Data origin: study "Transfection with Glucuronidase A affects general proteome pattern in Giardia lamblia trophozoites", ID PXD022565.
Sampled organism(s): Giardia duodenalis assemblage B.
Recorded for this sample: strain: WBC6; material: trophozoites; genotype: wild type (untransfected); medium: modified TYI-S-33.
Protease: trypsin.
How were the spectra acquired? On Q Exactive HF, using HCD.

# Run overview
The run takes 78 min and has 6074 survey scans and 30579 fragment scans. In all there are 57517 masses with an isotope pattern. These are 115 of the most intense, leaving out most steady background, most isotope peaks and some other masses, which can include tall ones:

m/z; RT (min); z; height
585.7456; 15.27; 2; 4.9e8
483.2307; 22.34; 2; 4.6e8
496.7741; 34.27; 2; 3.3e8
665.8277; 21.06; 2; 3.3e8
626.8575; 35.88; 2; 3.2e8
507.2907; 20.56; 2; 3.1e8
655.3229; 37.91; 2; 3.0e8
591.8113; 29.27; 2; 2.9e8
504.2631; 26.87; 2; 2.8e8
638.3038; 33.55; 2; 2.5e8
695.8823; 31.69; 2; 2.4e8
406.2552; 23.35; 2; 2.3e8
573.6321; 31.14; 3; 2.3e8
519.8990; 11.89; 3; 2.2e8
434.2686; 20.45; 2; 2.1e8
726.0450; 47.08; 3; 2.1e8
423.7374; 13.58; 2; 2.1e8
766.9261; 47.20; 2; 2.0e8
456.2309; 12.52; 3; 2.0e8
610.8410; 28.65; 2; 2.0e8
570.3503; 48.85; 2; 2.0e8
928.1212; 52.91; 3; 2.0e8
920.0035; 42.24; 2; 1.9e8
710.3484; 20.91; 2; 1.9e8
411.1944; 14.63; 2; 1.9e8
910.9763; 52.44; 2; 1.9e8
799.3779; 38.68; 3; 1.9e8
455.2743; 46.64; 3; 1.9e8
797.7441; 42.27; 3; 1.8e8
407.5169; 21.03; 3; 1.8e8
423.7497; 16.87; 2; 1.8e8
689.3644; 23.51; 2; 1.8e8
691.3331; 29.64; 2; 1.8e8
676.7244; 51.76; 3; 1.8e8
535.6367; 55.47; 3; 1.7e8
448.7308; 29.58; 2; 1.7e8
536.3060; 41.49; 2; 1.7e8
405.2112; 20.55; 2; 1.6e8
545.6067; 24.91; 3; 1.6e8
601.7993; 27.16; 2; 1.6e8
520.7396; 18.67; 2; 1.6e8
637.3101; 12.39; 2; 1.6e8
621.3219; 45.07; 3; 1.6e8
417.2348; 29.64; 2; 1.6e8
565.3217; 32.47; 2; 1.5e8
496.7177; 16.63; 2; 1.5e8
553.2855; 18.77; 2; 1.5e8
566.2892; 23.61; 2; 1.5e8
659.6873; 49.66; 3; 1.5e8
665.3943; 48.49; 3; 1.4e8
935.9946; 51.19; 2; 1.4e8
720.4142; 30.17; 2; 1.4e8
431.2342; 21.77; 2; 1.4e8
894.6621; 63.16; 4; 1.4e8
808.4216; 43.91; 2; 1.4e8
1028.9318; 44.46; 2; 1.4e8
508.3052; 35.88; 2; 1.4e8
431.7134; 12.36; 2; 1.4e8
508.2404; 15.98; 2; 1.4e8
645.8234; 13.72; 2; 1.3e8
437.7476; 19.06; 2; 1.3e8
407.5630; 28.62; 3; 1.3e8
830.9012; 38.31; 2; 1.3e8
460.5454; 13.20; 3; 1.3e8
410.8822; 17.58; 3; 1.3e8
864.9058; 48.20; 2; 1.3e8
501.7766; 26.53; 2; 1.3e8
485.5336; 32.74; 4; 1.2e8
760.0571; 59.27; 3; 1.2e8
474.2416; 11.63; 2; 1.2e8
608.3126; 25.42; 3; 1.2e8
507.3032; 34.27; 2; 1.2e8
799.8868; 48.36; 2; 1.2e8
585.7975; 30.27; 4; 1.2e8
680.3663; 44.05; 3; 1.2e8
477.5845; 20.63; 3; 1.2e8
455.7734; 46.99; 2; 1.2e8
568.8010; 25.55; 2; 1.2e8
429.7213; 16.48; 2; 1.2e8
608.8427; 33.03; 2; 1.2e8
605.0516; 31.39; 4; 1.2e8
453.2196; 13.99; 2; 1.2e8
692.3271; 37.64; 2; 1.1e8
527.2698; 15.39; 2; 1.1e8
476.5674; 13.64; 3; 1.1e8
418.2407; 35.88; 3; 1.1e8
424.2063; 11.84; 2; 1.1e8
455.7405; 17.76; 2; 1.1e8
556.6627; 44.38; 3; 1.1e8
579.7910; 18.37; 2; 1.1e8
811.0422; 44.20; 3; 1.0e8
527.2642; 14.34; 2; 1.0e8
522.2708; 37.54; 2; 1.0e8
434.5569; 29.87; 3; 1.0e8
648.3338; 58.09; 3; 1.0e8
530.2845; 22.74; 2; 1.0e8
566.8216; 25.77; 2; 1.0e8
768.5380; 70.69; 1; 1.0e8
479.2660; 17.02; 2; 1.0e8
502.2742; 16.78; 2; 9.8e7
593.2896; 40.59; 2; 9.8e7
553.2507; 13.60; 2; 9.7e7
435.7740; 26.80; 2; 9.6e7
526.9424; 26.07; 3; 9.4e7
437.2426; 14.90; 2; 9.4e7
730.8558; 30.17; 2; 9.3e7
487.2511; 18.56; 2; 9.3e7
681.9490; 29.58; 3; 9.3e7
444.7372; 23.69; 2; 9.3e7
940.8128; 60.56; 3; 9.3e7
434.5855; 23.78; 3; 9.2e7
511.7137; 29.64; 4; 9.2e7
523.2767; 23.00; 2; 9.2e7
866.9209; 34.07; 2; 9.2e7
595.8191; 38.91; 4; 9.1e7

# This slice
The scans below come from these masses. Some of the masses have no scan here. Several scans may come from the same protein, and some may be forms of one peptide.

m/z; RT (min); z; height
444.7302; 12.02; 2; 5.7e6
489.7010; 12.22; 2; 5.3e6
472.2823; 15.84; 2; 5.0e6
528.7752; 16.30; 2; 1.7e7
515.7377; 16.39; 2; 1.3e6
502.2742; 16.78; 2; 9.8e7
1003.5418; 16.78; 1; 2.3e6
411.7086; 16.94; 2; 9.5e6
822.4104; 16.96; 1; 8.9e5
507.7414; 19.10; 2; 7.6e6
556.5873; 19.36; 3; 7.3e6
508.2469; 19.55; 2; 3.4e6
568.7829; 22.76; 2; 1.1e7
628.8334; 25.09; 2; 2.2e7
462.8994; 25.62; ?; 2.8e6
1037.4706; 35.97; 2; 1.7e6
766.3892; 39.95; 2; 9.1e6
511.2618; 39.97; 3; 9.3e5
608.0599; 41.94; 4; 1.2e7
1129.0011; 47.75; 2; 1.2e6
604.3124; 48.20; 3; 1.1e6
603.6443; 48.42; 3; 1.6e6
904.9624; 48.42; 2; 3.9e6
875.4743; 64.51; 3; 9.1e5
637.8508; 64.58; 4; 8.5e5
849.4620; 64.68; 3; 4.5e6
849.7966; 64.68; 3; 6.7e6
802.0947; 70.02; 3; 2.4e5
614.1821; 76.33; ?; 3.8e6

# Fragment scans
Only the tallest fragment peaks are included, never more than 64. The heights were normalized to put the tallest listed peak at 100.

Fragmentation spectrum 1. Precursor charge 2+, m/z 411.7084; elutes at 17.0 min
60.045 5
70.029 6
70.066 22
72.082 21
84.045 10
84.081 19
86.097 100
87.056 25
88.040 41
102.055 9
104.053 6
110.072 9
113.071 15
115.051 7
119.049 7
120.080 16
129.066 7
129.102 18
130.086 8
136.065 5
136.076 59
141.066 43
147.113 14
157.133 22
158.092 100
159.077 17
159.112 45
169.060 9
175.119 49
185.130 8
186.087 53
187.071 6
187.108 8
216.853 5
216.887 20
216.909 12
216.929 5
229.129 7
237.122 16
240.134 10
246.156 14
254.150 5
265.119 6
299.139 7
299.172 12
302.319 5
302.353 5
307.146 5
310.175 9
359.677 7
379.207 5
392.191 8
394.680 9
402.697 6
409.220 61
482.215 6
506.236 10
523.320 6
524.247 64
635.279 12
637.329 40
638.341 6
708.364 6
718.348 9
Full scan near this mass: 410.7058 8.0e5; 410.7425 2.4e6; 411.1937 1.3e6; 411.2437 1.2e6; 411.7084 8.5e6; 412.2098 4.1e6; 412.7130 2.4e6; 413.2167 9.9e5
Peak assignments: y1 +R at 175.119 | y2 +A at 246.156 | y3 +Y at 409.220 | y4 +D at 524.247 | y5 +I at 637.329 | y6 +A at 708.364 | b2 +NA at 186.087 | b3 +I at 299.172 | y2-NH3 at 229.129 | y3-NH3 at 392.191 | y4-H2O at 506.236 | b2-NH3 at 169.060 | a1 at 87.056 | a2 at 158.092 | int AI-CO at 157.133 | int AI at 185.130 | imm(L/I) at 86.097 | imm(D) at 88.040 | imm(Y) at 136.076
Ranked matches:
1. NAIDYAR, probability 0.99

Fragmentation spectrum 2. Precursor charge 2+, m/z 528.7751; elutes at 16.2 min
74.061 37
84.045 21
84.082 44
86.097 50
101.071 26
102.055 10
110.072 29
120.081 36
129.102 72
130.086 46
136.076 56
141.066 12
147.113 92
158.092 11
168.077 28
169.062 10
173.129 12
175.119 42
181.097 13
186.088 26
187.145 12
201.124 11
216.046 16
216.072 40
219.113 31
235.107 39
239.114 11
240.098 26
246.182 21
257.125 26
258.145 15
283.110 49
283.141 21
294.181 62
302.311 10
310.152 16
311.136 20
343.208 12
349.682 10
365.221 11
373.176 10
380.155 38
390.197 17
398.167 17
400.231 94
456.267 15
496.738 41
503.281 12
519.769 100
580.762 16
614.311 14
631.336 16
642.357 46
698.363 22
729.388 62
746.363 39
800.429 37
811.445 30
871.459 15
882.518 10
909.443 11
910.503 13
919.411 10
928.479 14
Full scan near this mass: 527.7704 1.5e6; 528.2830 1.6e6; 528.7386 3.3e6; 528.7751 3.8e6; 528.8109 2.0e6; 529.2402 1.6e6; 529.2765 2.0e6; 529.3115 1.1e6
Peak assignments: y1 +R at 175.119 | y3 +PA at 343.208 | y4 +G at 400.231 | y6 +IE at 642.357 | y7 +S at 729.388 | y8 +A at 800.429 | y9 +A at 871.459 | y10 +G at 928.479 | b2 +QG at 186.088 | b3 +A at 257.125 | b2-H2O at 168.077 | b2-NH3 at 169.062 | b3-H2O at 239.114 | b3-NH3 at 240.098 | b4-H2O at 310.152 | b4-NH3 at 311.136 | b5-NH3 at 398.167 | a1 at 101.071 | a2 at 158.092 | parent-H2O^2 at 519.769 | imm(E-H2O) at 84.045 | imm(L/I) at 86.097 | imm(E) at 102.055
Ranked matches:
1. QGAASIEGPAR, probability 0.99

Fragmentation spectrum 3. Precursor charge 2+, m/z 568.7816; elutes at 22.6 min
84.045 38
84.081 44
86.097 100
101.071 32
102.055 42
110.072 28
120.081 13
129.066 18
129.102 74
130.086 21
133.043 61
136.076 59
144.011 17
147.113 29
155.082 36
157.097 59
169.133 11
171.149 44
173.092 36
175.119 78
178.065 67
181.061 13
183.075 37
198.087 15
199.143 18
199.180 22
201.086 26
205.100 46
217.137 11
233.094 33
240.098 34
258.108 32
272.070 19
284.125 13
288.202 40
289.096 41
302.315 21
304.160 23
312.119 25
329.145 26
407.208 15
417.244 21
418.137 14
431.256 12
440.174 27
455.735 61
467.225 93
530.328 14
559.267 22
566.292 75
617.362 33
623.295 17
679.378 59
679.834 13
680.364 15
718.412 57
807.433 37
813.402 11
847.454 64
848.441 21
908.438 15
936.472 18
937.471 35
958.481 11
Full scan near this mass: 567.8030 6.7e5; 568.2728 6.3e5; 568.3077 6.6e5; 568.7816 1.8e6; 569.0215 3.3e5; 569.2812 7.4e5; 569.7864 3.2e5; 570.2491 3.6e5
Peak assignments: y1 +R at 175.119 | y2 +E at 304.160 | y3 +Y at 467.225 | y4 +V at 566.292 | y5 +L at 679.378 | y6 +Q at 807.433 | y7 +E at 936.472 | b2 +EA at 201.086 | b2-H2O at 183.075 | b3-H2O at 312.119 | b4-H2O at 440.174 | a1 at 102.055 | a2 at 173.092 | int AEQ at 329.145 | imm(E-H2O) at 84.045 | imm(L/I) at 86.097 | imm(Q) at 101.071 | imm(Y) at 136.076
Ranked matches:
1. EAEQLVYER, probability 0.99

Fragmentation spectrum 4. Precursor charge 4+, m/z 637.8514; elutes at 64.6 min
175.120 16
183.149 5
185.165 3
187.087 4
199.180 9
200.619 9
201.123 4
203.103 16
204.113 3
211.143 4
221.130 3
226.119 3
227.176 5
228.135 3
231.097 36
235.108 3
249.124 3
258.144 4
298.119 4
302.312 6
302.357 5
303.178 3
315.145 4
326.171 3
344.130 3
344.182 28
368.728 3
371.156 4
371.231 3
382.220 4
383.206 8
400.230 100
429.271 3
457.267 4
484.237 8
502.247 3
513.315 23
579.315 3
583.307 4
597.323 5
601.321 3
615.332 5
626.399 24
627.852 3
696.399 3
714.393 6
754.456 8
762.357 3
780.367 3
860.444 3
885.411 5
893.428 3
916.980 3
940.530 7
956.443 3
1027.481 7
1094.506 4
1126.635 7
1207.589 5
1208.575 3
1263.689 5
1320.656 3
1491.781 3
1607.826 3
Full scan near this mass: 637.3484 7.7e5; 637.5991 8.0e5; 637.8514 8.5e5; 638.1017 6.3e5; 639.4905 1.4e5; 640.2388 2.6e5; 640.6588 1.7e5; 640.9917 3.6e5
Peak assignments: y1 +R at 175.120 | y2 +Q at 303.178 | y3 +P at 400.230 | y3^2 at 200.619 | y4 +I at 513.315 | y5 +L at 626.399 | y6 +Q at 754.456 | y7 +W at 940.530 | y9 +SV at 1126.635 | y10 +H at 1263.689 | y12 +DI at 1491.781 | y14^2 +NN at 860.444 | y15^2 +L at 916.980 | b2 +TE at 231.097 | b3 +L at 344.182 | b4 +I at 457.267 | b6 +SA at 615.332 | b7 +V at 714.393 | y3-H2O at 382.220 | y3-NH3 at 383.206 | b3-H2O at 326.171 | b6-H2O at 597.323 | b7-H2O at 696.399 | a2 at 203.103 | a4 at 429.271 | int IP-CO at 183.149 | int LI-CO at 199.180 | int IS at 201.123 | int IP at 211.143 | int PQ at 226.119 | int LI at 227.176 | int LN at 228.135 | int SAV at 258.144 | int WQ at 315.145 | int ISAV at 371.231
Ranked matches:
1. TELISAVLNNDIHSVWQLIPQR as its M+2 isotope, probability 0.99

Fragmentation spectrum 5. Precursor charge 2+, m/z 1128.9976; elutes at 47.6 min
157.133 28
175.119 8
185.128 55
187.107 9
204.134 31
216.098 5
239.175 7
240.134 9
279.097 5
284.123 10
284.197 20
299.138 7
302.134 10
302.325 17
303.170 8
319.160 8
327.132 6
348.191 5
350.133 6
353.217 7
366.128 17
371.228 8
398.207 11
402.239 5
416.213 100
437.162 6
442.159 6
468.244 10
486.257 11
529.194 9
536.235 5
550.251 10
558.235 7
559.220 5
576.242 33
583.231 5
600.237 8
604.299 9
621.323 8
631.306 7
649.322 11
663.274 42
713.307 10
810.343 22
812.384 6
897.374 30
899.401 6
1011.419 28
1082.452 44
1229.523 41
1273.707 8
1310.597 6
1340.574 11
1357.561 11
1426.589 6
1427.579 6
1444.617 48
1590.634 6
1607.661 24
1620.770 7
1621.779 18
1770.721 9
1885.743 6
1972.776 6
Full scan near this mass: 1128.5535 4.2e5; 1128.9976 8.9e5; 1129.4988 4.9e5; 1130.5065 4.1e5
Peak assignments: y2 +GK at 204.134 | y3 +D at 319.160 | y4 +P at 416.213 | y5 +C(+57.02) at 576.242 | y6 +S at 663.274 | y7 +F at 810.343 | y8 +S at 897.374 | y9 +N at 1011.419 | y10 +A at 1082.452 | y11 +F at 1229.523 | y13 +SQ at 1444.617 | y14 +Y at 1607.661 | y15 +Y at 1770.721 | y16 +D at 1885.743 | y17 +S at 1972.776 | b2 +AL at 185.128 | b3 +V at 284.197 | b4 +S at 371.228 | b5 +D at 486.257 | b6 +Y at 649.322 | b7 +Y at 812.384 | b8 +S at 899.401 | y2-NH3 at 187.107 | y3-NH3 at 302.134 | y4-H2O at 398.207 | y5-H2O at 558.235 | y5-NH3 at 559.220 | y13-H2O at 1426.589 | y13-NH3 at 1427.579 | y14-NH3 at 1590.634 | b4-H2O at 353.217 | b5-H2O at 468.244 | b6-H2O at 631.306 | a2 at 157.133 | a6 at 621.323 | int SQ at 216.098 | int DY at 279.097 | int YY-CO at 299.138 | int YY at 327.132 | int SDY at 366.128 | int DYY at 442.159 | int SDYY at 529.194
Ranked matches:
1. ALVSDYYSQFANSFSC(+57.02)PDGK as its M+1 isotope, probability 0.99

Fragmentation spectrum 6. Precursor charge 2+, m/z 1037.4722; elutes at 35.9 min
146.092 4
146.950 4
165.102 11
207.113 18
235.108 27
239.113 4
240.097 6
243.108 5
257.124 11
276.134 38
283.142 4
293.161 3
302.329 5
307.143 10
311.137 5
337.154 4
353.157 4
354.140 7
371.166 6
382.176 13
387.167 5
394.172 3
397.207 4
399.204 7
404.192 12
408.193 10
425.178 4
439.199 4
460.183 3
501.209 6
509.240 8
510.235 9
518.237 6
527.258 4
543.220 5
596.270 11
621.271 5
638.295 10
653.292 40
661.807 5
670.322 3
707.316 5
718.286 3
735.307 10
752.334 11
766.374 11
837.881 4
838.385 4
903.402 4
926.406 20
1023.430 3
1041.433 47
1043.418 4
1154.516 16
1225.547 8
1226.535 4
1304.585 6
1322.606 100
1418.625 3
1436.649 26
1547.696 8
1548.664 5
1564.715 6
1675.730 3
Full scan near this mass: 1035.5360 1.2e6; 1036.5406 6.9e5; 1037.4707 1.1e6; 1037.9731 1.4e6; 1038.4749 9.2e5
Peak assignments: y2 +C(+57.02)K at 307.143 | y3 +T at 408.193 | y4 +T at 509.240 | y5 +S at 596.270 | y6 +G at 653.292 | y7 +I at 766.374 | y8 +C(+57.02) at 926.406 | y9 +D at 1041.433 | y10 +I at 1154.516 | y11 +A at 1225.547 | y12 +P at 1322.606 | y12^2 at 661.807 | y13 +N at 1436.649 | y14 +Q at 1564.715 | b2 +AY at 235.108 | b3 +F at 382.176 | b4 +Q at 510.235 | b5 +Q at 638.295 | b6 +N at 752.334 | y9-H2O at 1023.430 | y12-H2O at 1304.585 | y15-NH3 at 1675.730 | y15-H2O^2 at 837.881 | b5-NH3 at 621.271 | b6-NH3 at 735.307 | b8-NH3 at 903.402 | b14-H2O at 1547.696 | b14-NH3 at 1548.664 | a2 at 207.113 | int QN at 243.108 | int QQ at 257.124 | int FQ at 276.134 | int NPA at 283.142 | int YF at 311.137 | int QQN at 371.166 | int PAID at 397.207 | int FQQ at 404.192 | int YFQ at 439.199 | int AIDC(+57.02) at 460.183 | int FQQN at 518.237 | int PAIDC(+57.02)I at 670.322 | y15-H2O^2 iso1 at 838.385
Ranked matches:
1. AYFQQNPAIDC(+57.02)IGSTTC(+57.02)K, probability 0.99

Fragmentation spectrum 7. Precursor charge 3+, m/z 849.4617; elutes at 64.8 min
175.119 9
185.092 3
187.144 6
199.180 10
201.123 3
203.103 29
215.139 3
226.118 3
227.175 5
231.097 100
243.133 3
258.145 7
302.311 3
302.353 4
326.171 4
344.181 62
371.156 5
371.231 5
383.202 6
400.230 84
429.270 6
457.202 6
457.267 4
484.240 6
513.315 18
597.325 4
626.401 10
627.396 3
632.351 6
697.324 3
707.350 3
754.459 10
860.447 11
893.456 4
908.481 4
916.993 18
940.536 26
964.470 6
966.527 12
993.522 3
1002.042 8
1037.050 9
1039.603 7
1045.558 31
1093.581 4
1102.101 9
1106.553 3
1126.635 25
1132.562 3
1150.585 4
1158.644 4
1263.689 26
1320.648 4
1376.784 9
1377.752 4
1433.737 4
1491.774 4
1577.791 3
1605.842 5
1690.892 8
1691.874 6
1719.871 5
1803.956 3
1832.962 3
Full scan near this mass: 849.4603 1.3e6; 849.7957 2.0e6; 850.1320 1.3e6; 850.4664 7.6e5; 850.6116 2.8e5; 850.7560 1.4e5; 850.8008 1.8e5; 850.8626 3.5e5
Peak assignments: y1 +R at 175.119 | y3 +PQ at 400.230 | y4 +I at 513.315 | y5 +L at 626.401 | y6 +Q at 754.459 | y7 +W at 940.536 | y8 +V at 1039.603 | y9 +S at 1126.635 | y10 +H at 1263.689 | y10^2 at 632.351 | y11 +I at 1376.784 | y13 +ND at 1605.842 | y14^2 +N at 860.447 | y15 +L at 1832.962 | y15^2 at 916.993 | y16^2 +V at 966.527 | y17^2 +A at 1002.042 | y18^2 +S at 1045.558 | y19^2 +I at 1102.101 | y20^2 +L at 1158.644 | b2 +TE at 231.097 | b3 +L at 344.181 | b4 +I at 457.267 | y3-NH3 at 383.202 | y15-NH3^2 at 908.481 | y17-NH3^2 at 993.522 | y18-NH3^2 at 1037.050 | y19-NH3^2 at 1093.581 | b3-H2O at 326.171 | b6-H2O at 597.325 | a2 at 203.103 | a4 at 429.270 | int LI-CO at 199.180 | int IS at 201.123 | int EL-CO at 215.139 | int PQ at 226.118 | int LI at 227.175 | int EL at 243.133 | int SAV at 258.145 | int ISAV at 371.231 | int LNND at 457.202
Ranked matches:
1. TELISAVLNNDIHSVWQLIPQR, probability 0.99

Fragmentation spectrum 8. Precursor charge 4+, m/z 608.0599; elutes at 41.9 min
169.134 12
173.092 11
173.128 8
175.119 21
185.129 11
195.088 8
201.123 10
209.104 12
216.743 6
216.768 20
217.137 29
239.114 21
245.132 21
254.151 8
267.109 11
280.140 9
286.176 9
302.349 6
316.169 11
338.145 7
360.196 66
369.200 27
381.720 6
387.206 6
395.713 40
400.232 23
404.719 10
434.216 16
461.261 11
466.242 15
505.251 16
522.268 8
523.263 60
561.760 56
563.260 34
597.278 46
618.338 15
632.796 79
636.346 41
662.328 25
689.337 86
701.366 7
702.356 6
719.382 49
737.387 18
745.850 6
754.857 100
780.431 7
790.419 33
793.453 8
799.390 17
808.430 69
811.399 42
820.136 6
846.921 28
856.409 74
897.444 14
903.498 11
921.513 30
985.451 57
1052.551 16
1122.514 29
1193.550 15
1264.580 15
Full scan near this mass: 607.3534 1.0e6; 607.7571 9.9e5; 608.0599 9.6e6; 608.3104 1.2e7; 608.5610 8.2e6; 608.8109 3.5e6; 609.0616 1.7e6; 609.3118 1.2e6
Peak assignments: y1 +R at 175.119 | y3 +C(+57.02)V at 434.216 | y4 +E at 563.260 | y5 +V at 662.328 | y6 +H at 799.390 | y7 +G at 856.409 | y8 +E at 985.451 | y9 +H at 1122.514 | y9^2 at 561.760 | y10 +A at 1193.550 | y10^2 at 597.278 | y11 +A at 1264.580 | y11^2 at 632.796 | y12^2 +L at 689.337 | y13^2 +M at 754.857 | y14^2 +L at 811.399 | y15^2 +A at 846.921 | y16^2 +T at 897.444 | b2 +HT at 239.114 | b5 +VGA at 466.242 | b6 +G at 523.263 | b7 +L at 636.346 | b8 +T at 737.387 | b8^2 at 369.200 | b9 +A at 808.430 | b9^2 at 404.719 | b10 +L at 921.513 | b10^2 at 461.261 | b11 +M at 1052.551 | y13-H2O^2 at 745.850 | b6-H2O at 505.251 | b7-H2O at 618.338 | b8-H2O at 719.382 | b8-H2O^2 at 360.196 | b9-H2O at 790.419 | b9-H2O^2 at 395.713 | b10-H2O at 903.498 | a9 at 780.431 | int TA at 173.092 | int TV-CO at 173.128 | int AL at 185.129 | int GH at 195.088 | int TV at 201.123 | int AH at 209.104 | int LM-CO at 217.137 | int LM at 245.132 | int HE at 267.109 | int AAH at 280.140 | int LTA at 286.176 | int ALM at 316.169 | int AHE at 338.145 | int MLAA at 387.206
Ranked matches:
1. HTVGAGLTALMLAAHEGHVEC(+57.02)VR, probability 0.99

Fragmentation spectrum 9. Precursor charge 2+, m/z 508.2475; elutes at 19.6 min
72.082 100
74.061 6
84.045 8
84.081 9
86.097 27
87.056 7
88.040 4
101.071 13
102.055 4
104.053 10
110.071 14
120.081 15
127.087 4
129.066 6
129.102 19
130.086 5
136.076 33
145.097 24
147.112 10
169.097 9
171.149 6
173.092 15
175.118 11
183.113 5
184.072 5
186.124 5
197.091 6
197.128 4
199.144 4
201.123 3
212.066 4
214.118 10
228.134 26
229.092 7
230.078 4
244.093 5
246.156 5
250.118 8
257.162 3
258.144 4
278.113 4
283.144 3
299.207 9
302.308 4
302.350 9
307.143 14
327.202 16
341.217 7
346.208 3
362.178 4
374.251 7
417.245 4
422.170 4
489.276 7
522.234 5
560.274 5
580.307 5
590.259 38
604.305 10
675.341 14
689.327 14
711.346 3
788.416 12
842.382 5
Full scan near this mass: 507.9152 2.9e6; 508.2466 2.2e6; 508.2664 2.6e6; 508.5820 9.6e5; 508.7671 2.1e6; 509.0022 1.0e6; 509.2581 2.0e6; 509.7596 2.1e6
Peak assignments: y1 +K at 147.112 | y3 +AQ at 346.208 | y4 +A at 417.245 | y5 +Y at 580.307 | y6 +M at 711.346 | y7 +M at 842.382 | b2 +TA at 173.092 | y1-H2O at 129.102 | y1-NH3 at 130.086 | y2-H2O at 257.162 | y2-NH3 at 258.144 | a1 at 74.061 | a2 at 145.097 | imm(Q-NH3) at 84.045 | imm(K-NH3) at 84.081 | imm(Q) at 101.071 | imm(M) at 104.053 | imm(Y) at 136.076
Ranked matches:
1. TAMMYAAQK as its M+1 isotope, probability 0.90

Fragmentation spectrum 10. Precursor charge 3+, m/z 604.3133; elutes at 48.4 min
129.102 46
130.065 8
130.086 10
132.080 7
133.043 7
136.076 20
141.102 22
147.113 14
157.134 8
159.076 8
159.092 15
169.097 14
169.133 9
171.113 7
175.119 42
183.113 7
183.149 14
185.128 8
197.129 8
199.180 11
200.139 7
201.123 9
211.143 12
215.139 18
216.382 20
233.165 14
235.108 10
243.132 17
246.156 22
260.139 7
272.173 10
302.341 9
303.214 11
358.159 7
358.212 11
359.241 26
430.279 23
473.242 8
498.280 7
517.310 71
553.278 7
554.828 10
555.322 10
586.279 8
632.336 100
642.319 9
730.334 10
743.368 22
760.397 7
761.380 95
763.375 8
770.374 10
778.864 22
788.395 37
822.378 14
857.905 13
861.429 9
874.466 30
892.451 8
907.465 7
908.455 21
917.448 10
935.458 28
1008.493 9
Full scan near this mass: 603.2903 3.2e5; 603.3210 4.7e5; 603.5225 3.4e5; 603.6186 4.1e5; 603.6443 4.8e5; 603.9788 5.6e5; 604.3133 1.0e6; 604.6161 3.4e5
Peak assignments: y1 +R at 175.119 | y2 +A at 246.156 | y3 +L at 359.241 | y4 +A at 430.279 | y5 +S at 517.310 | y6 +D at 632.336 | y7 +E at 761.380 | y8 +L at 874.466 | b2 +AP at 169.097 | b9 at 788.395 | b10 +F at 935.458 | y7-H2O at 743.368 | b7-H2O at 642.319 | b10-H2O at 917.448 | a2 at 141.102 | a9 at 760.397 | a10 at 907.465 | int AL-CO at 157.134 | int SA at 159.076 | int PI-CO at 183.149 | int AL at 185.128 | int PI at 211.143 | int LE-CO at 215.139 | int FS at 235.108 | int LE at 243.132 | int LED at 358.159 | int PIF at 358.212
Ranked matches:
1. APIFSGSAGFLEDSALAR as its M+2 isotope, probability 0.99

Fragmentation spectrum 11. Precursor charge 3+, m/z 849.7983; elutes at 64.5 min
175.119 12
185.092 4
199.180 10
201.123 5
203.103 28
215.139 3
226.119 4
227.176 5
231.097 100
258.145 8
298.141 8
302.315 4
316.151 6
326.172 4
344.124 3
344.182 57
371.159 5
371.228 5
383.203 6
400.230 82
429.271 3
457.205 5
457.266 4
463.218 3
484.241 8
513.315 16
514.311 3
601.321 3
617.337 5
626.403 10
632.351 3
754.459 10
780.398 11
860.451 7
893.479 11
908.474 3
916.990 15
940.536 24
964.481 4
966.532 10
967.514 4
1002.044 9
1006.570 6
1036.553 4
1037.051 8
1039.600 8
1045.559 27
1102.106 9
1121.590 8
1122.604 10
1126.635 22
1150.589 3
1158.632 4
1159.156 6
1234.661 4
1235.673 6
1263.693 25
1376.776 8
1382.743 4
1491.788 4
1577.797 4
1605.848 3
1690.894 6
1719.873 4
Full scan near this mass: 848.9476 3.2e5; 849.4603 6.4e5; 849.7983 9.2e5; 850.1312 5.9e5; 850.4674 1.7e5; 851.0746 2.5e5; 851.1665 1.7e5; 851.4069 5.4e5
Peak assignments: y1 +R at 175.119 | y3 +PQ at 400.230 | y4 +I at 513.315 | y5 +L at 626.403 | y6 +Q at 754.459 | y7 +W at 940.536 | y8 +V at 1039.600 | y9 +S at 1126.635 | y10 +H at 1263.693 | y10^2 at 632.351 | y11 +I at 1376.776 | y13 +ND at 1605.848 | y14^2 +N at 860.451 | y15^2 +L at 916.990 | y16^2 +V at 966.532 | y17^2 +A at 1002.044 | y18^2 +S at 1045.559 | y19^2 +I at 1102.106 | b2 +TE at 231.097 | b3 +L at 344.182 | b4 +I at 457.266 | b20^2 at 1122.604 | y3-NH3 at 383.203 | y15-NH3^2 at 908.474 | y18-H2O^2 at 1036.553 | y18-NH3^2 at 1037.051 | b3-H2O at 326.172 | a2 at 203.103 | a4 at 429.271 | int LI-CO at 199.180 | int IS at 201.123 | int PQ at 226.119 | int LI at 227.176 | int SAV at 258.145 | int ISAV at 371.228 | int LNND at 457.205
Ranked matches:
1. TELISAVLNNDIHSVWQLIPQR as its M+1 isotope, probability 0.99

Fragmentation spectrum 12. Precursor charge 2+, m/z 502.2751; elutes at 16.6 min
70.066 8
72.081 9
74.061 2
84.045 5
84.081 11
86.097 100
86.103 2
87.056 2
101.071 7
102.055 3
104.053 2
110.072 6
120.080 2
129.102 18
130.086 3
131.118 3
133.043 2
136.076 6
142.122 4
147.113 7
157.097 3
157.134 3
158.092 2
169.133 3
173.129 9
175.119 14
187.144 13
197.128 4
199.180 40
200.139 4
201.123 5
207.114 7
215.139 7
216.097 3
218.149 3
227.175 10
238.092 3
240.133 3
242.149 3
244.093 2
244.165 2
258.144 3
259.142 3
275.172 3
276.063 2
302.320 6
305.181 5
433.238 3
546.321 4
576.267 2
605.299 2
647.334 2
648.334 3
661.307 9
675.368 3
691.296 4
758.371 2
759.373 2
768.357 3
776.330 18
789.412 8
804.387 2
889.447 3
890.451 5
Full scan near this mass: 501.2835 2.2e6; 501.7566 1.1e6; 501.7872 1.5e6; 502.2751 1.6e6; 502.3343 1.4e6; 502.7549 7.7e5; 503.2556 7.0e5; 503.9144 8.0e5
Peak assignments: y1 +K at 147.113 | y2 +A at 218.149 | y3 +S at 305.181 | y4 +Q at 433.238 | y5 +L at 546.321 | y6 +E at 675.368 | y7 +N at 789.412 | y8 +T at 890.451 | b2 +LT at 215.139 | y1-H2O at 129.102 | y1-NH3 at 130.086 | y2-H2O at 200.139 | y2-NH3 at 201.123 | b2-H2O at 197.128 | a2 at 187.144 | imm(T) at 74.061 | imm(E-H2O) at 84.045 | imm(K-NH3) at 84.081 | imm(L/I) at 86.097 | imm(N) at 87.056 | imm(Q) at 101.071 | imm(E) at 102.055
Ranked matches:
1. LTNELQSAK, probability 0.99

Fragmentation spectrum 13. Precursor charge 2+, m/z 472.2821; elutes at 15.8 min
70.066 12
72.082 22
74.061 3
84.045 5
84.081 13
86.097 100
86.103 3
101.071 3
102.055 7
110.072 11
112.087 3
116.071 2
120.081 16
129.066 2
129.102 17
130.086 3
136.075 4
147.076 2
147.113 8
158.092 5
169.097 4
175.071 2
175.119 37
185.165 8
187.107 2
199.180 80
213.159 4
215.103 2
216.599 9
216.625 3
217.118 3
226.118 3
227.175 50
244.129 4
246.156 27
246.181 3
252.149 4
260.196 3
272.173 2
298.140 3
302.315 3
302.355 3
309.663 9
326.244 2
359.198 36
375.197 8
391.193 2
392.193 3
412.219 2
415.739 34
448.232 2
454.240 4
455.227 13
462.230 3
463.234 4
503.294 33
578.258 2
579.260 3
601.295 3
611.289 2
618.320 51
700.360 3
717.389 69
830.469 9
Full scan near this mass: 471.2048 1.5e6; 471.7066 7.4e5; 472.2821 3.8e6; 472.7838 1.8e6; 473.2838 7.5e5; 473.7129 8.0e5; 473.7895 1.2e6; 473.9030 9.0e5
Peak assignments: y1 +R at 175.119 | y2 +A at 246.156 | y3 +E at 375.197 | y4 +K at 503.294 | y4^2 at 252.149 | y5 +D at 618.320 | y5^2 at 309.663 | y6 +V at 717.389 | y6^2 at 359.198 | y7 +L at 830.469 | y7^2 at 415.739 | b2 +LL at 227.175 | b3 +V at 326.244 | y1-NH3 at 158.092 | y5-NH3 at 601.295 | y6-NH3 at 700.360 | a2 at 199.180 | int LV-CO at 185.165 | int VD-CO at 187.107 | int LV at 213.159 | int VD at 215.103 | int DK at 244.129 | imm(V) at 72.082 | imm(E-H2O) at 84.045 | imm(K-NH3) at 84.081 | imm(L/I) at 86.097 | imm(E) at 102.055 | imm(R-NH3) at 112.087
Ranked matches:
1. LLVDKEAR, probability 0.95

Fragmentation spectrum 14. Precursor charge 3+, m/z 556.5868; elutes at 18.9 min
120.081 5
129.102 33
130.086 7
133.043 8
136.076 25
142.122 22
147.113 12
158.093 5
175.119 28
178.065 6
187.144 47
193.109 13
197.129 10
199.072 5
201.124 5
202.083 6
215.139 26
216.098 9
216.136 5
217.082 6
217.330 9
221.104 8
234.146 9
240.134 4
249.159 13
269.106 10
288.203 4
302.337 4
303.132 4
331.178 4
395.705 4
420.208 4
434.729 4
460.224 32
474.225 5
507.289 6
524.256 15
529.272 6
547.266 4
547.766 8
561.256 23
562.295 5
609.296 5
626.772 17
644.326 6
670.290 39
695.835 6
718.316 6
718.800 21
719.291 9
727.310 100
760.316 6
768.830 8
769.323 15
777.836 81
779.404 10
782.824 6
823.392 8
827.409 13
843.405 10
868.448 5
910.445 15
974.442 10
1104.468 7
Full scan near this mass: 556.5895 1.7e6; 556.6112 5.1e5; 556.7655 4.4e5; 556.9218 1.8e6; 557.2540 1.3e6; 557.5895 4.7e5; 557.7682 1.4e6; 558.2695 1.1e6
Peak assignments: y1 +R at 175.119 | y6^2 at 331.178 | y7^2 +E at 395.705 | y8^2 +E at 460.224 | y10^2 +SD at 561.256 | y11^2 +M at 626.772 | y12^2 +S at 670.290 | y13^2 +N at 727.310 | y14^2 +T at 777.836 | b2 +IT at 215.139 | y1-NH3 at 158.093 | y4-NH3 at 474.225 | y6-NH3 at 644.326 | y10-NH3 at 1104.468 | y14-H2O^2 at 768.830 | y14-NH3^2 at 769.323 | b2-H2O at 197.129 | a2 at 187.144 | int NS at 202.083 | int TN at 216.098 | int TNS at 303.132
Ranked matches:
1. ITNSMSDEEAVCRGR, probability 0.99

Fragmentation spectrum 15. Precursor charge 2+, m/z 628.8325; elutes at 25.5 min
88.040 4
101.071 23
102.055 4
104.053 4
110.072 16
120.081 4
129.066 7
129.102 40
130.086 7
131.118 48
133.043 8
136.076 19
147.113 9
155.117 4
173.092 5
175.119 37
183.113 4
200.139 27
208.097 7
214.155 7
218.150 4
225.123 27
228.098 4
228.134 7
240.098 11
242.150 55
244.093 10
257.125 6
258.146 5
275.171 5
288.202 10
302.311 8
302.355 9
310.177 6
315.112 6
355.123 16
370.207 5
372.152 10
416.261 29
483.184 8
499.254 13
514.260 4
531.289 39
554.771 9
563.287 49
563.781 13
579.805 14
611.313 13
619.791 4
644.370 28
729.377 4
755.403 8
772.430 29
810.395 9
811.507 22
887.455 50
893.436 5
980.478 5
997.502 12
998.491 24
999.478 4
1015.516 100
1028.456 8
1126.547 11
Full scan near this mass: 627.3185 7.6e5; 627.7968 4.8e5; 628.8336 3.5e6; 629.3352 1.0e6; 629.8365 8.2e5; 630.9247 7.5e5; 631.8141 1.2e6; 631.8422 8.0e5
Peak assignments: y1 +R at 175.119 | y2 +I at 288.202 | y3 +Q at 416.261 | y4 +D at 531.289 | y5 +L at 644.370 | y6 +Q at 772.430 | y7 +D at 887.455 | y8 +Q at 1015.516 | b2 +IQ at 242.150 | b3 +Q at 370.207 | y4-NH3 at 514.260 | y6-NH3 at 755.403 | y8-H2O at 997.502 | y8-NH3 at 998.491 | y8-H2O^2 at 499.254 | y9-NH3 at 1126.547 | y9-H2O^2 at 563.287 | y9-NH3^2 at 563.781 | b2-NH3 at 225.123 | a2 at 214.155 | int QD at 244.093 | int QQ at 257.125 | int QQD at 372.152 | imm(D) at 88.040 | imm(Q) at 101.071
Ranked matches:
1. IQQDQLDQIR, probability 0.99

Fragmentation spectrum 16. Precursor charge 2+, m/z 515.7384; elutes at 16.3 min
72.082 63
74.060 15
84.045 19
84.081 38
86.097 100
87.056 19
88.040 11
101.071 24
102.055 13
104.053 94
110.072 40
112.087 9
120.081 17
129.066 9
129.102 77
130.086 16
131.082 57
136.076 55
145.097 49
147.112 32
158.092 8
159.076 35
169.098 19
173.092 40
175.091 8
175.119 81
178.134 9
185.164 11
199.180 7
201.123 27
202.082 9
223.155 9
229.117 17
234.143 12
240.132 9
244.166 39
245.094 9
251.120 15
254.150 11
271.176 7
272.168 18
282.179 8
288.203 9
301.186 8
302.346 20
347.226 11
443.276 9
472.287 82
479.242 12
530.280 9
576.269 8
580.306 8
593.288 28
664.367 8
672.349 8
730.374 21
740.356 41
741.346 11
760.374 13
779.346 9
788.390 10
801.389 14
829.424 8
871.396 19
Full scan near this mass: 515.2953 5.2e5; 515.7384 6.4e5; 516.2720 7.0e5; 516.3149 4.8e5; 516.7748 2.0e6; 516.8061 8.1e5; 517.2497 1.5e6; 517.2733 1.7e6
Peak assignments: y1 +K at 147.112 | y2 +S at 234.143 | y5 +SGT at 479.242 | y6 +N at 593.288 | y7 +F at 740.356 | y8 +M at 871.396 | b2 +SA at 159.076 | y1-H2O at 129.102 | y1-NH3 at 130.086 | a2 at 131.082 | imm(T) at 74.060 | imm(K-NH3) at 84.081 | imm(N) at 87.056 | imm(M) at 104.053 | imm(F) at 120.081
Ranked matches:
1. SAMFNSGTSK as its M+1 isotope, probability 0.90

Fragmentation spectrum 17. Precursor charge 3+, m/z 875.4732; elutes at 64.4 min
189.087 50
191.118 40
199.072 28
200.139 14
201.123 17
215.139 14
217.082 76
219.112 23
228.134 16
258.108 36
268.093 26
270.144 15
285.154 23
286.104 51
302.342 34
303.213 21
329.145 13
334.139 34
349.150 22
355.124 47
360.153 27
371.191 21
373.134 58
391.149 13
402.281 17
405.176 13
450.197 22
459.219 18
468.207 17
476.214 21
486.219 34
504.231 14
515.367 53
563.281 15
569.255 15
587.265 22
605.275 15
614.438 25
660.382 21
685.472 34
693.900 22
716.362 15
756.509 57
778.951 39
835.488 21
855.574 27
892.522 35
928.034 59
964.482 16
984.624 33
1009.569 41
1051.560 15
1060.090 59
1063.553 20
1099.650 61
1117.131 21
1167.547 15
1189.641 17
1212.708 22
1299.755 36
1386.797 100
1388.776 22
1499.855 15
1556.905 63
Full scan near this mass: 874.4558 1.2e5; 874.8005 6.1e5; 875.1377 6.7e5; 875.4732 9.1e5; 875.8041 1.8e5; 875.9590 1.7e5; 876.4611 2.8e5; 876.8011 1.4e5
Peak assignments: y2 +RK at 303.213 | y3 +V at 402.281 | y4 +I at 515.367 | y5 +V at 614.438 | y6 +A at 685.472 | y7 +A at 756.509 | y8 +V at 855.574 | y9 +E at 984.624 | y10 +D at 1099.650 | y12 +SI at 1299.755 | y13 +S at 1386.797 | y13^2 at 693.900 | y14 +I at 1499.855 | y15 +G at 1556.905 | y15^2 at 778.951 | y16^2 +L at 835.488 | y17^2 +N at 892.522 | y18^2 +A at 928.034 | y19^2 +Y at 1009.569 | y20^2 +T at 1060.090 | b2 +DT at 217.082 | b4 +SS at 391.149 | b5 +L at 504.231 | b6 +T at 605.275 | y20-NH3^2 at 1051.560 | b2-H2O at 199.072 | b3-H2O at 286.104 | b4-H2O at 373.134 | b5-H2O at 486.219 | b6-H2O at 587.265 | a2 at 189.087 | int NL-CO at 200.139 | int SL at 201.123 | int LT at 215.139 | int NL at 228.134 | int NLG at 285.154 | int YAN at 349.150 | int EVAA at 371.191 | int TYAN at 450.197
Ranked matches:
1. DTSSLTYANLGISSIDEVAAVIVRK as its M+2 isotope, probability 0.99

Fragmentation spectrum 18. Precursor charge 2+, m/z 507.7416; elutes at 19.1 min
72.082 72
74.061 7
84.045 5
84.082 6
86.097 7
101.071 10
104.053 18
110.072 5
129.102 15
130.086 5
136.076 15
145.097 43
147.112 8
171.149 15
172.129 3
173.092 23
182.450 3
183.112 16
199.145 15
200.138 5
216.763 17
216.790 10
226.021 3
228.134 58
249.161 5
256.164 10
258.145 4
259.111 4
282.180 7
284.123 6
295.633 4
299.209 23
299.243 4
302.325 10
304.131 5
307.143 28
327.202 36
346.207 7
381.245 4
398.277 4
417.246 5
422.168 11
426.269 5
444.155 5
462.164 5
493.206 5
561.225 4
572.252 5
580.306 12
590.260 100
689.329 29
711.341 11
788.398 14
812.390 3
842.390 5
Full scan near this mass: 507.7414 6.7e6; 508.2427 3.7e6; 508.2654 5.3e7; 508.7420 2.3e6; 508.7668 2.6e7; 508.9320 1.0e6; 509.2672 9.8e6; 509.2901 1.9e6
Peak assignments: y1 +K at 147.112 | y3 +AQ at 346.207 | y4 +A at 417.246 | y5 +Y at 580.306 | y6 +M at 711.341 | y7 +M at 842.390 | b2 +TA at 173.092 | b3 +M at 304.131 | y1-H2O at 129.102 | y1-NH3 at 130.086 | y2-NH3 at 258.145 | a1 at 74.061 | a2 at 145.097 | imm(Q-NH3) at 84.045 | imm(K-NH3) at 84.082 | imm(Q) at 101.071 | imm(M) at 104.053 | imm(Y) at 136.076
Ranked matches:
1. TAMMYAAQK, probability 0.99
Probable second peptide in the scan: AGVVVPADC(+57.02)K (2+), giving b3 at 228.134 | y2 at 307.143 | b4 at 327.202 | y3 at 422.168 | b5 at 426.269 | y4 at 493.206 | y5 at 590.260 | y6 at 689.329 | y7 at 788.398

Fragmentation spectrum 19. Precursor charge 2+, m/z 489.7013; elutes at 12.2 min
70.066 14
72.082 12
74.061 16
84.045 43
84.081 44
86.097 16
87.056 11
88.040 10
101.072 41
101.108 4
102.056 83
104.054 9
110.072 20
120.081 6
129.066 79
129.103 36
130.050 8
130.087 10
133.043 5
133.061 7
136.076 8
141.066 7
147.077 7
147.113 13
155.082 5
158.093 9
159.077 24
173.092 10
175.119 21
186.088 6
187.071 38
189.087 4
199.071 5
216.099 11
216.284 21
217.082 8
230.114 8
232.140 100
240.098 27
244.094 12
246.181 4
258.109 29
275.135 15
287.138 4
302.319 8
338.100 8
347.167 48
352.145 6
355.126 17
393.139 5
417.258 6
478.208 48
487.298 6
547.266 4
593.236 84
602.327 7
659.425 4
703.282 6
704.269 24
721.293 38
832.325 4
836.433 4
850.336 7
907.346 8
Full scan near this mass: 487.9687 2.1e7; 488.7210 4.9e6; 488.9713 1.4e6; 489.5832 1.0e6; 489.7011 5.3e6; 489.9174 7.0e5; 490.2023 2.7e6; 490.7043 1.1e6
Peak assignments: y1 +R at 175.119 | y2 +G at 232.140 | y3 +D at 347.167 | y4 +M at 478.208 | y5 +D at 593.236 | y6 +Q at 721.293 | y7 +E at 850.336 | b2 +AG at 129.066 | b3 +E at 258.109 | y1-NH3 at 158.093 | y6-H2O at 703.282 | y6-NH3 at 704.269 | y6-H2O^2 at 352.145 | y7-H2O at 832.325 | b3-H2O at 240.098 | a2 at 101.072 | a3 at 230.114 | int GE-CO at 159.077 | int GE at 187.071 | int QD-CO at 216.099 | int QD at 244.094 | imm(E-H2O) at 84.045 | imm(D) at 88.040 | imm(E) at 102.056 | imm(M) at 104.054
Ranked matches:
1. AGEQDMDGR, probability 0.99

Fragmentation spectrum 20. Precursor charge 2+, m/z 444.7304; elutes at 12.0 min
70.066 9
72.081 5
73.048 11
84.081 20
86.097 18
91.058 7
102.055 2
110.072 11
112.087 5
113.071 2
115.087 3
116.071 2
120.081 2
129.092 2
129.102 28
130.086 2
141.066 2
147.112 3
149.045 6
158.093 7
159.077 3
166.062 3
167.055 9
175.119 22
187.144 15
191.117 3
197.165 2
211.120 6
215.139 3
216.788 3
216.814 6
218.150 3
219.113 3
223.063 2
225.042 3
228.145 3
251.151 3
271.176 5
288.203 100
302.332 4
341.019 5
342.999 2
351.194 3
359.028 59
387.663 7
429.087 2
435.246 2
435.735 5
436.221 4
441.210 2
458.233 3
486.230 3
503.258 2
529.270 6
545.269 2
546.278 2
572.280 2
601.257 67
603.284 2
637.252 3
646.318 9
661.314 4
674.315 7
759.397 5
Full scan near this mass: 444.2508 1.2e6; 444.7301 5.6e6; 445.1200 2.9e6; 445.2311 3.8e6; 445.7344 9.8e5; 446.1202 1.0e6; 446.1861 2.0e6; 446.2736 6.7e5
Peak assignments: y1 +R at 175.119 | y2 +L at 288.203 | y5 +EED at 661.314 | b2 +AR at 228.145 | b4 +EE at 486.230 | b5 +D at 601.257 | y1-NH3 at 158.093 | y2-NH3 at 271.176 | b2-NH3 at 211.120 | a4 at 458.233 | parent-NH3^2 at 436.221 | imm(L/I) at 86.097 | imm(E) at 102.055 | imm(R-NH3) at 112.087
Ranked matches:
1. AREEDLR, probability 0.95

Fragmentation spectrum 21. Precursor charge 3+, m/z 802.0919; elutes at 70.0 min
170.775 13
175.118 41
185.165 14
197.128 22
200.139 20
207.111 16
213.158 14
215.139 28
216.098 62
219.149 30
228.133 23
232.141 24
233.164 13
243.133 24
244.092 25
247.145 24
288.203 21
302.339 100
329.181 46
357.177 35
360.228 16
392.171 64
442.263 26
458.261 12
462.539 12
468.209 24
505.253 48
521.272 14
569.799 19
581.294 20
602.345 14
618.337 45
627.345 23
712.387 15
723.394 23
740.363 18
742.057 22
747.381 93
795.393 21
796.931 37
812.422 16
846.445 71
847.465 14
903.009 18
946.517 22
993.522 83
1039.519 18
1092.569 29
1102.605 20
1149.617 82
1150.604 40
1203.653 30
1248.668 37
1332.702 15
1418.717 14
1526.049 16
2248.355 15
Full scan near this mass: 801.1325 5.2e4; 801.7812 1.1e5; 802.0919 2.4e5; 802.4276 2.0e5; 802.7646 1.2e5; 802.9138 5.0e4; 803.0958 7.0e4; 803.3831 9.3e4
Peak assignments: y1 +R at 175.118 | y2 +G at 232.141 | y3 +C(+57.02) at 392.171 | y4 +L at 505.253 | y5 +L at 618.337 | y6 +E at 747.381 | y7 +V at 846.445 | y8 +F at 993.522 | y9 +V at 1092.569 | y10 +G at 1149.617 | y11 +V at 1248.668 | y15^2 at 796.931 | b2 +SQ at 216.098 | b3 +L at 329.181 | b4 +L at 442.263 | b6 +NA at 627.345 | b8 +NA at 812.422 | y22-NH3^2 at 1150.604 | b8-NH3 at 795.393 | b11-H2O at 1039.519 | int LN-CO at 200.139 | int EL-CO at 215.139 | int VF-CO at 219.149 | int LN at 228.133 | int EL at 243.133 | int VF at 247.145
Ranked matches:
1. SQLLNANASASVVGVFVELLC(+57.02)GR, probability 0.99

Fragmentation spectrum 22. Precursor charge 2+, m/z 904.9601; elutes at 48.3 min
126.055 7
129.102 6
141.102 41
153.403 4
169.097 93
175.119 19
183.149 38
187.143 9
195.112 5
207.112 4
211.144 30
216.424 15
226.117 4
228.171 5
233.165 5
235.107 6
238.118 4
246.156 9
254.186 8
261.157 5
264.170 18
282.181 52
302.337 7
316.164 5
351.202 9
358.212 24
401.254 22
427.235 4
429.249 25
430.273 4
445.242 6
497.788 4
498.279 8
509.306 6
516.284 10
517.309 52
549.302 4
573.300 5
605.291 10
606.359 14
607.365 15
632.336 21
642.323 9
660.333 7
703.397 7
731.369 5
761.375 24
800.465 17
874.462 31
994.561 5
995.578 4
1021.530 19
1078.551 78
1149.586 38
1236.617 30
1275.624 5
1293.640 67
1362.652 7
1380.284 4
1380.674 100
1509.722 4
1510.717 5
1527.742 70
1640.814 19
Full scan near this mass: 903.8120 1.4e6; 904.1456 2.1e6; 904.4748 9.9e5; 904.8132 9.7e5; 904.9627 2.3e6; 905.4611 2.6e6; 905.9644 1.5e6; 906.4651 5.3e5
Peak assignments: y1 +R at 175.119 | y2 +A at 246.156 | y4 +AL at 430.273 | y5 +S at 517.309 | y6 +D at 632.336 | y7 +E at 761.375 | y8 +L at 874.462 | y9 +F at 1021.530 | y10 +G at 1078.551 | y11 +A at 1149.586 | y12 +S at 1236.617 | y13 +G at 1293.640 | y14 +S at 1380.674 | y15 +F at 1527.742 | y16 +I at 1640.814 | b2 +AP at 169.097 | b3 +I at 282.181 | b4 +F at 429.249 | b5 +S at 516.284 | b6 +G at 573.300 | b7 +S at 660.333 | b8 +A at 731.369 | y13-H2O at 1275.624 | y14-H2O at 1362.652 | y15-H2O at 1509.722 | y15-NH3 at 1510.717 | b3-H2O at 264.170 | b7-H2O at 642.323 | a2 at 141.102 | a3 at 254.186 | a4 at 401.254 | int PI-CO at 183.149 | int FS-CO at 207.112 | int PI at 211.144 | int IF-CO at 233.165 | int FS at 235.107 | int IF at 261.157 | int PIF at 358.212 | int PIFS at 445.242
Ranked matches:
1. APIFSGSAGFLEDSALAR, probability 0.99

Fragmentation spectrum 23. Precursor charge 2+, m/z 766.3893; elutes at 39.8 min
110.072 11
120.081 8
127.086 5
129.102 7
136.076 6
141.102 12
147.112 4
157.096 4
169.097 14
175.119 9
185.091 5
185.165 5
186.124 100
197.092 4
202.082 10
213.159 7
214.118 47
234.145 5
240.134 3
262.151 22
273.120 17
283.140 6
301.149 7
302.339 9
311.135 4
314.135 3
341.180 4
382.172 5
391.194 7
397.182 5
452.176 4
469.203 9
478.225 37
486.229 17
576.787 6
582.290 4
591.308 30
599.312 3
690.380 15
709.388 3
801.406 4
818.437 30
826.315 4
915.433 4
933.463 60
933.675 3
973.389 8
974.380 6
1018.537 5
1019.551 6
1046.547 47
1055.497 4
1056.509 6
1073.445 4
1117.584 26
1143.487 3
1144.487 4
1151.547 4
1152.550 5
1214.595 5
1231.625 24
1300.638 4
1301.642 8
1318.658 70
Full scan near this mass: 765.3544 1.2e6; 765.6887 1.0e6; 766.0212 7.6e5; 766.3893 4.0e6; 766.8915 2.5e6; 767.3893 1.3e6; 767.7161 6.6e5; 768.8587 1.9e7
Peak assignments: y1 +R at 175.119 | y2 +S at 262.151 | y3 +E at 391.194 | y4 +S at 478.225 | y5 +I at 591.308 | y6 +V at 690.380 | y7 +Q at 818.437 | y8 +D at 933.463 | y9 +L at 1046.547 | y10 +A at 1117.584 | y11 +N at 1231.625 | y12 +S at 1318.658 | b2 +NV at 214.118 | b3 +S at 301.149 | b5 +NA at 486.229 | b6 +L at 599.312 | y7-NH3 at 801.406 | y11-NH3 at 1214.595 | y12-H2O at 1300.638 | y12-NH3 at 1301.642 | b2-NH3 at 197.092 | b3-H2O at 283.140 | b4-H2O at 397.182 | b5-NH3 at 469.203 | b6-NH3 at 582.290 | a2 at 186.124 | int VI-CO at 185.165 | int SN at 202.082 | int VI at 213.159 | int SNA at 273.120
Ranked matches:
1. NVSNALDQVISESR, probability 0.99
Probable second peptide in the scan: SEDEHLDFVAPSEEGYAALSK (3+), giving y1 at 147.112 | y2 at 234.145 | y7 at 709.388 | b7 at 826.315 | b8 at 973.389 | b10 at 1143.487

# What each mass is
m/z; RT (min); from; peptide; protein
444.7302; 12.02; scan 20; AREEDLR; Protein 21.1 (A0A132NS83)
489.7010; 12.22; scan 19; AGEQDMDGR; Protein 21.1 (A0A132NS83)
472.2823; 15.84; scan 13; LLVDKEAR; Protein 21.1 (A0A132NS83)
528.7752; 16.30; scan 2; QGAASIEGPAR; Protein 21.1 (A0A132NS83)
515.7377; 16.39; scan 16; SAMFNSGTSK as its M+1 isotope; -
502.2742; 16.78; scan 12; LTNELQSAK; Protein 21.1 (A0A132NS83)
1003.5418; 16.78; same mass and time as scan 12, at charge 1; LTNELQSAK; Protein 21.1 (A0A132NS83)
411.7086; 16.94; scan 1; NAIDYAR; Protein 21.1 (A0A132NS83)
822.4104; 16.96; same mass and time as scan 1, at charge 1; NAIDYAR; Protein 21.1 (A0A132NS83)
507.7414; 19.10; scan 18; TAMMYAAQK; Protein 21.1 (A0A132NS83)
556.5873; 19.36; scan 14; ITNSMSDEEAVCRGR; -
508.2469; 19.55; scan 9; TAMMYAAQK as its M+1 isotope; Protein 21.1 (A0A132NS83)
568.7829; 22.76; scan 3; EAEQLVYER; Protein 21.1 (A0A132NS83)
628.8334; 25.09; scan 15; IQQDQLDQIR; -
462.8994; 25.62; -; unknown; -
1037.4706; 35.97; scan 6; AYFQQNPAIDC(+57.02)IGSTTC(+57.02)K; -
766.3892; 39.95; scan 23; NVSNALDQVISESR; Protein 21.1 (A0A132NS83)
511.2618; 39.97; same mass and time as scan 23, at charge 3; NVSNALDQVISESR; Protein 21.1 (A0A132NS83)
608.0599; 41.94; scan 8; HTVGAGLTALMLAAHEGHVEC(+57.02)VR; Protein 21.1 (A0A132NS83)
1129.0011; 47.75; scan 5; ALVSDYYSQFANSFSC(+57.02)PDGK as its M+1 isotope; -
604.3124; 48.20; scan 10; APIFSGSAGFLEDSALAR as its M+2 isotope; -
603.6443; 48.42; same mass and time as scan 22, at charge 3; APIFSGSAGFLEDSALAR; -
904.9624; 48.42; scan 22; APIFSGSAGFLEDSALAR; -
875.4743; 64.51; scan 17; DTSSLTYANLGISSIDEVAAVIVRK as its M+2 isotope; -
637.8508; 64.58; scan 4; TELISAVLNNDIHSVWQLIPQR as its M+2 isotope; Protein 21.1 (A0A132NS83)
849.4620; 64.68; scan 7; TELISAVLNNDIHSVWQLIPQR; Protein 21.1 (A0A132NS83)
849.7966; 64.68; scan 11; TELISAVLNNDIHSVWQLIPQR as its M+1 isotope; Protein 21.1 (A0A132NS83)
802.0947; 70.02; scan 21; SQLLNANASASVVGVFVELLC(+57.02)GR; -
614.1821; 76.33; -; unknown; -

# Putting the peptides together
- Scans 1, 2, 3, 4, 7, 8, 9, 11, 12, 13, 18, 19, 20 and 23: 11 peptides of Protein 21.1 (QR46_3040, A0A132NS83). These scans cover residues 376-396, 443-451, 461-469, 477-487, 572-611, 619-626, 664-686 and 702-708 of its 721 residues.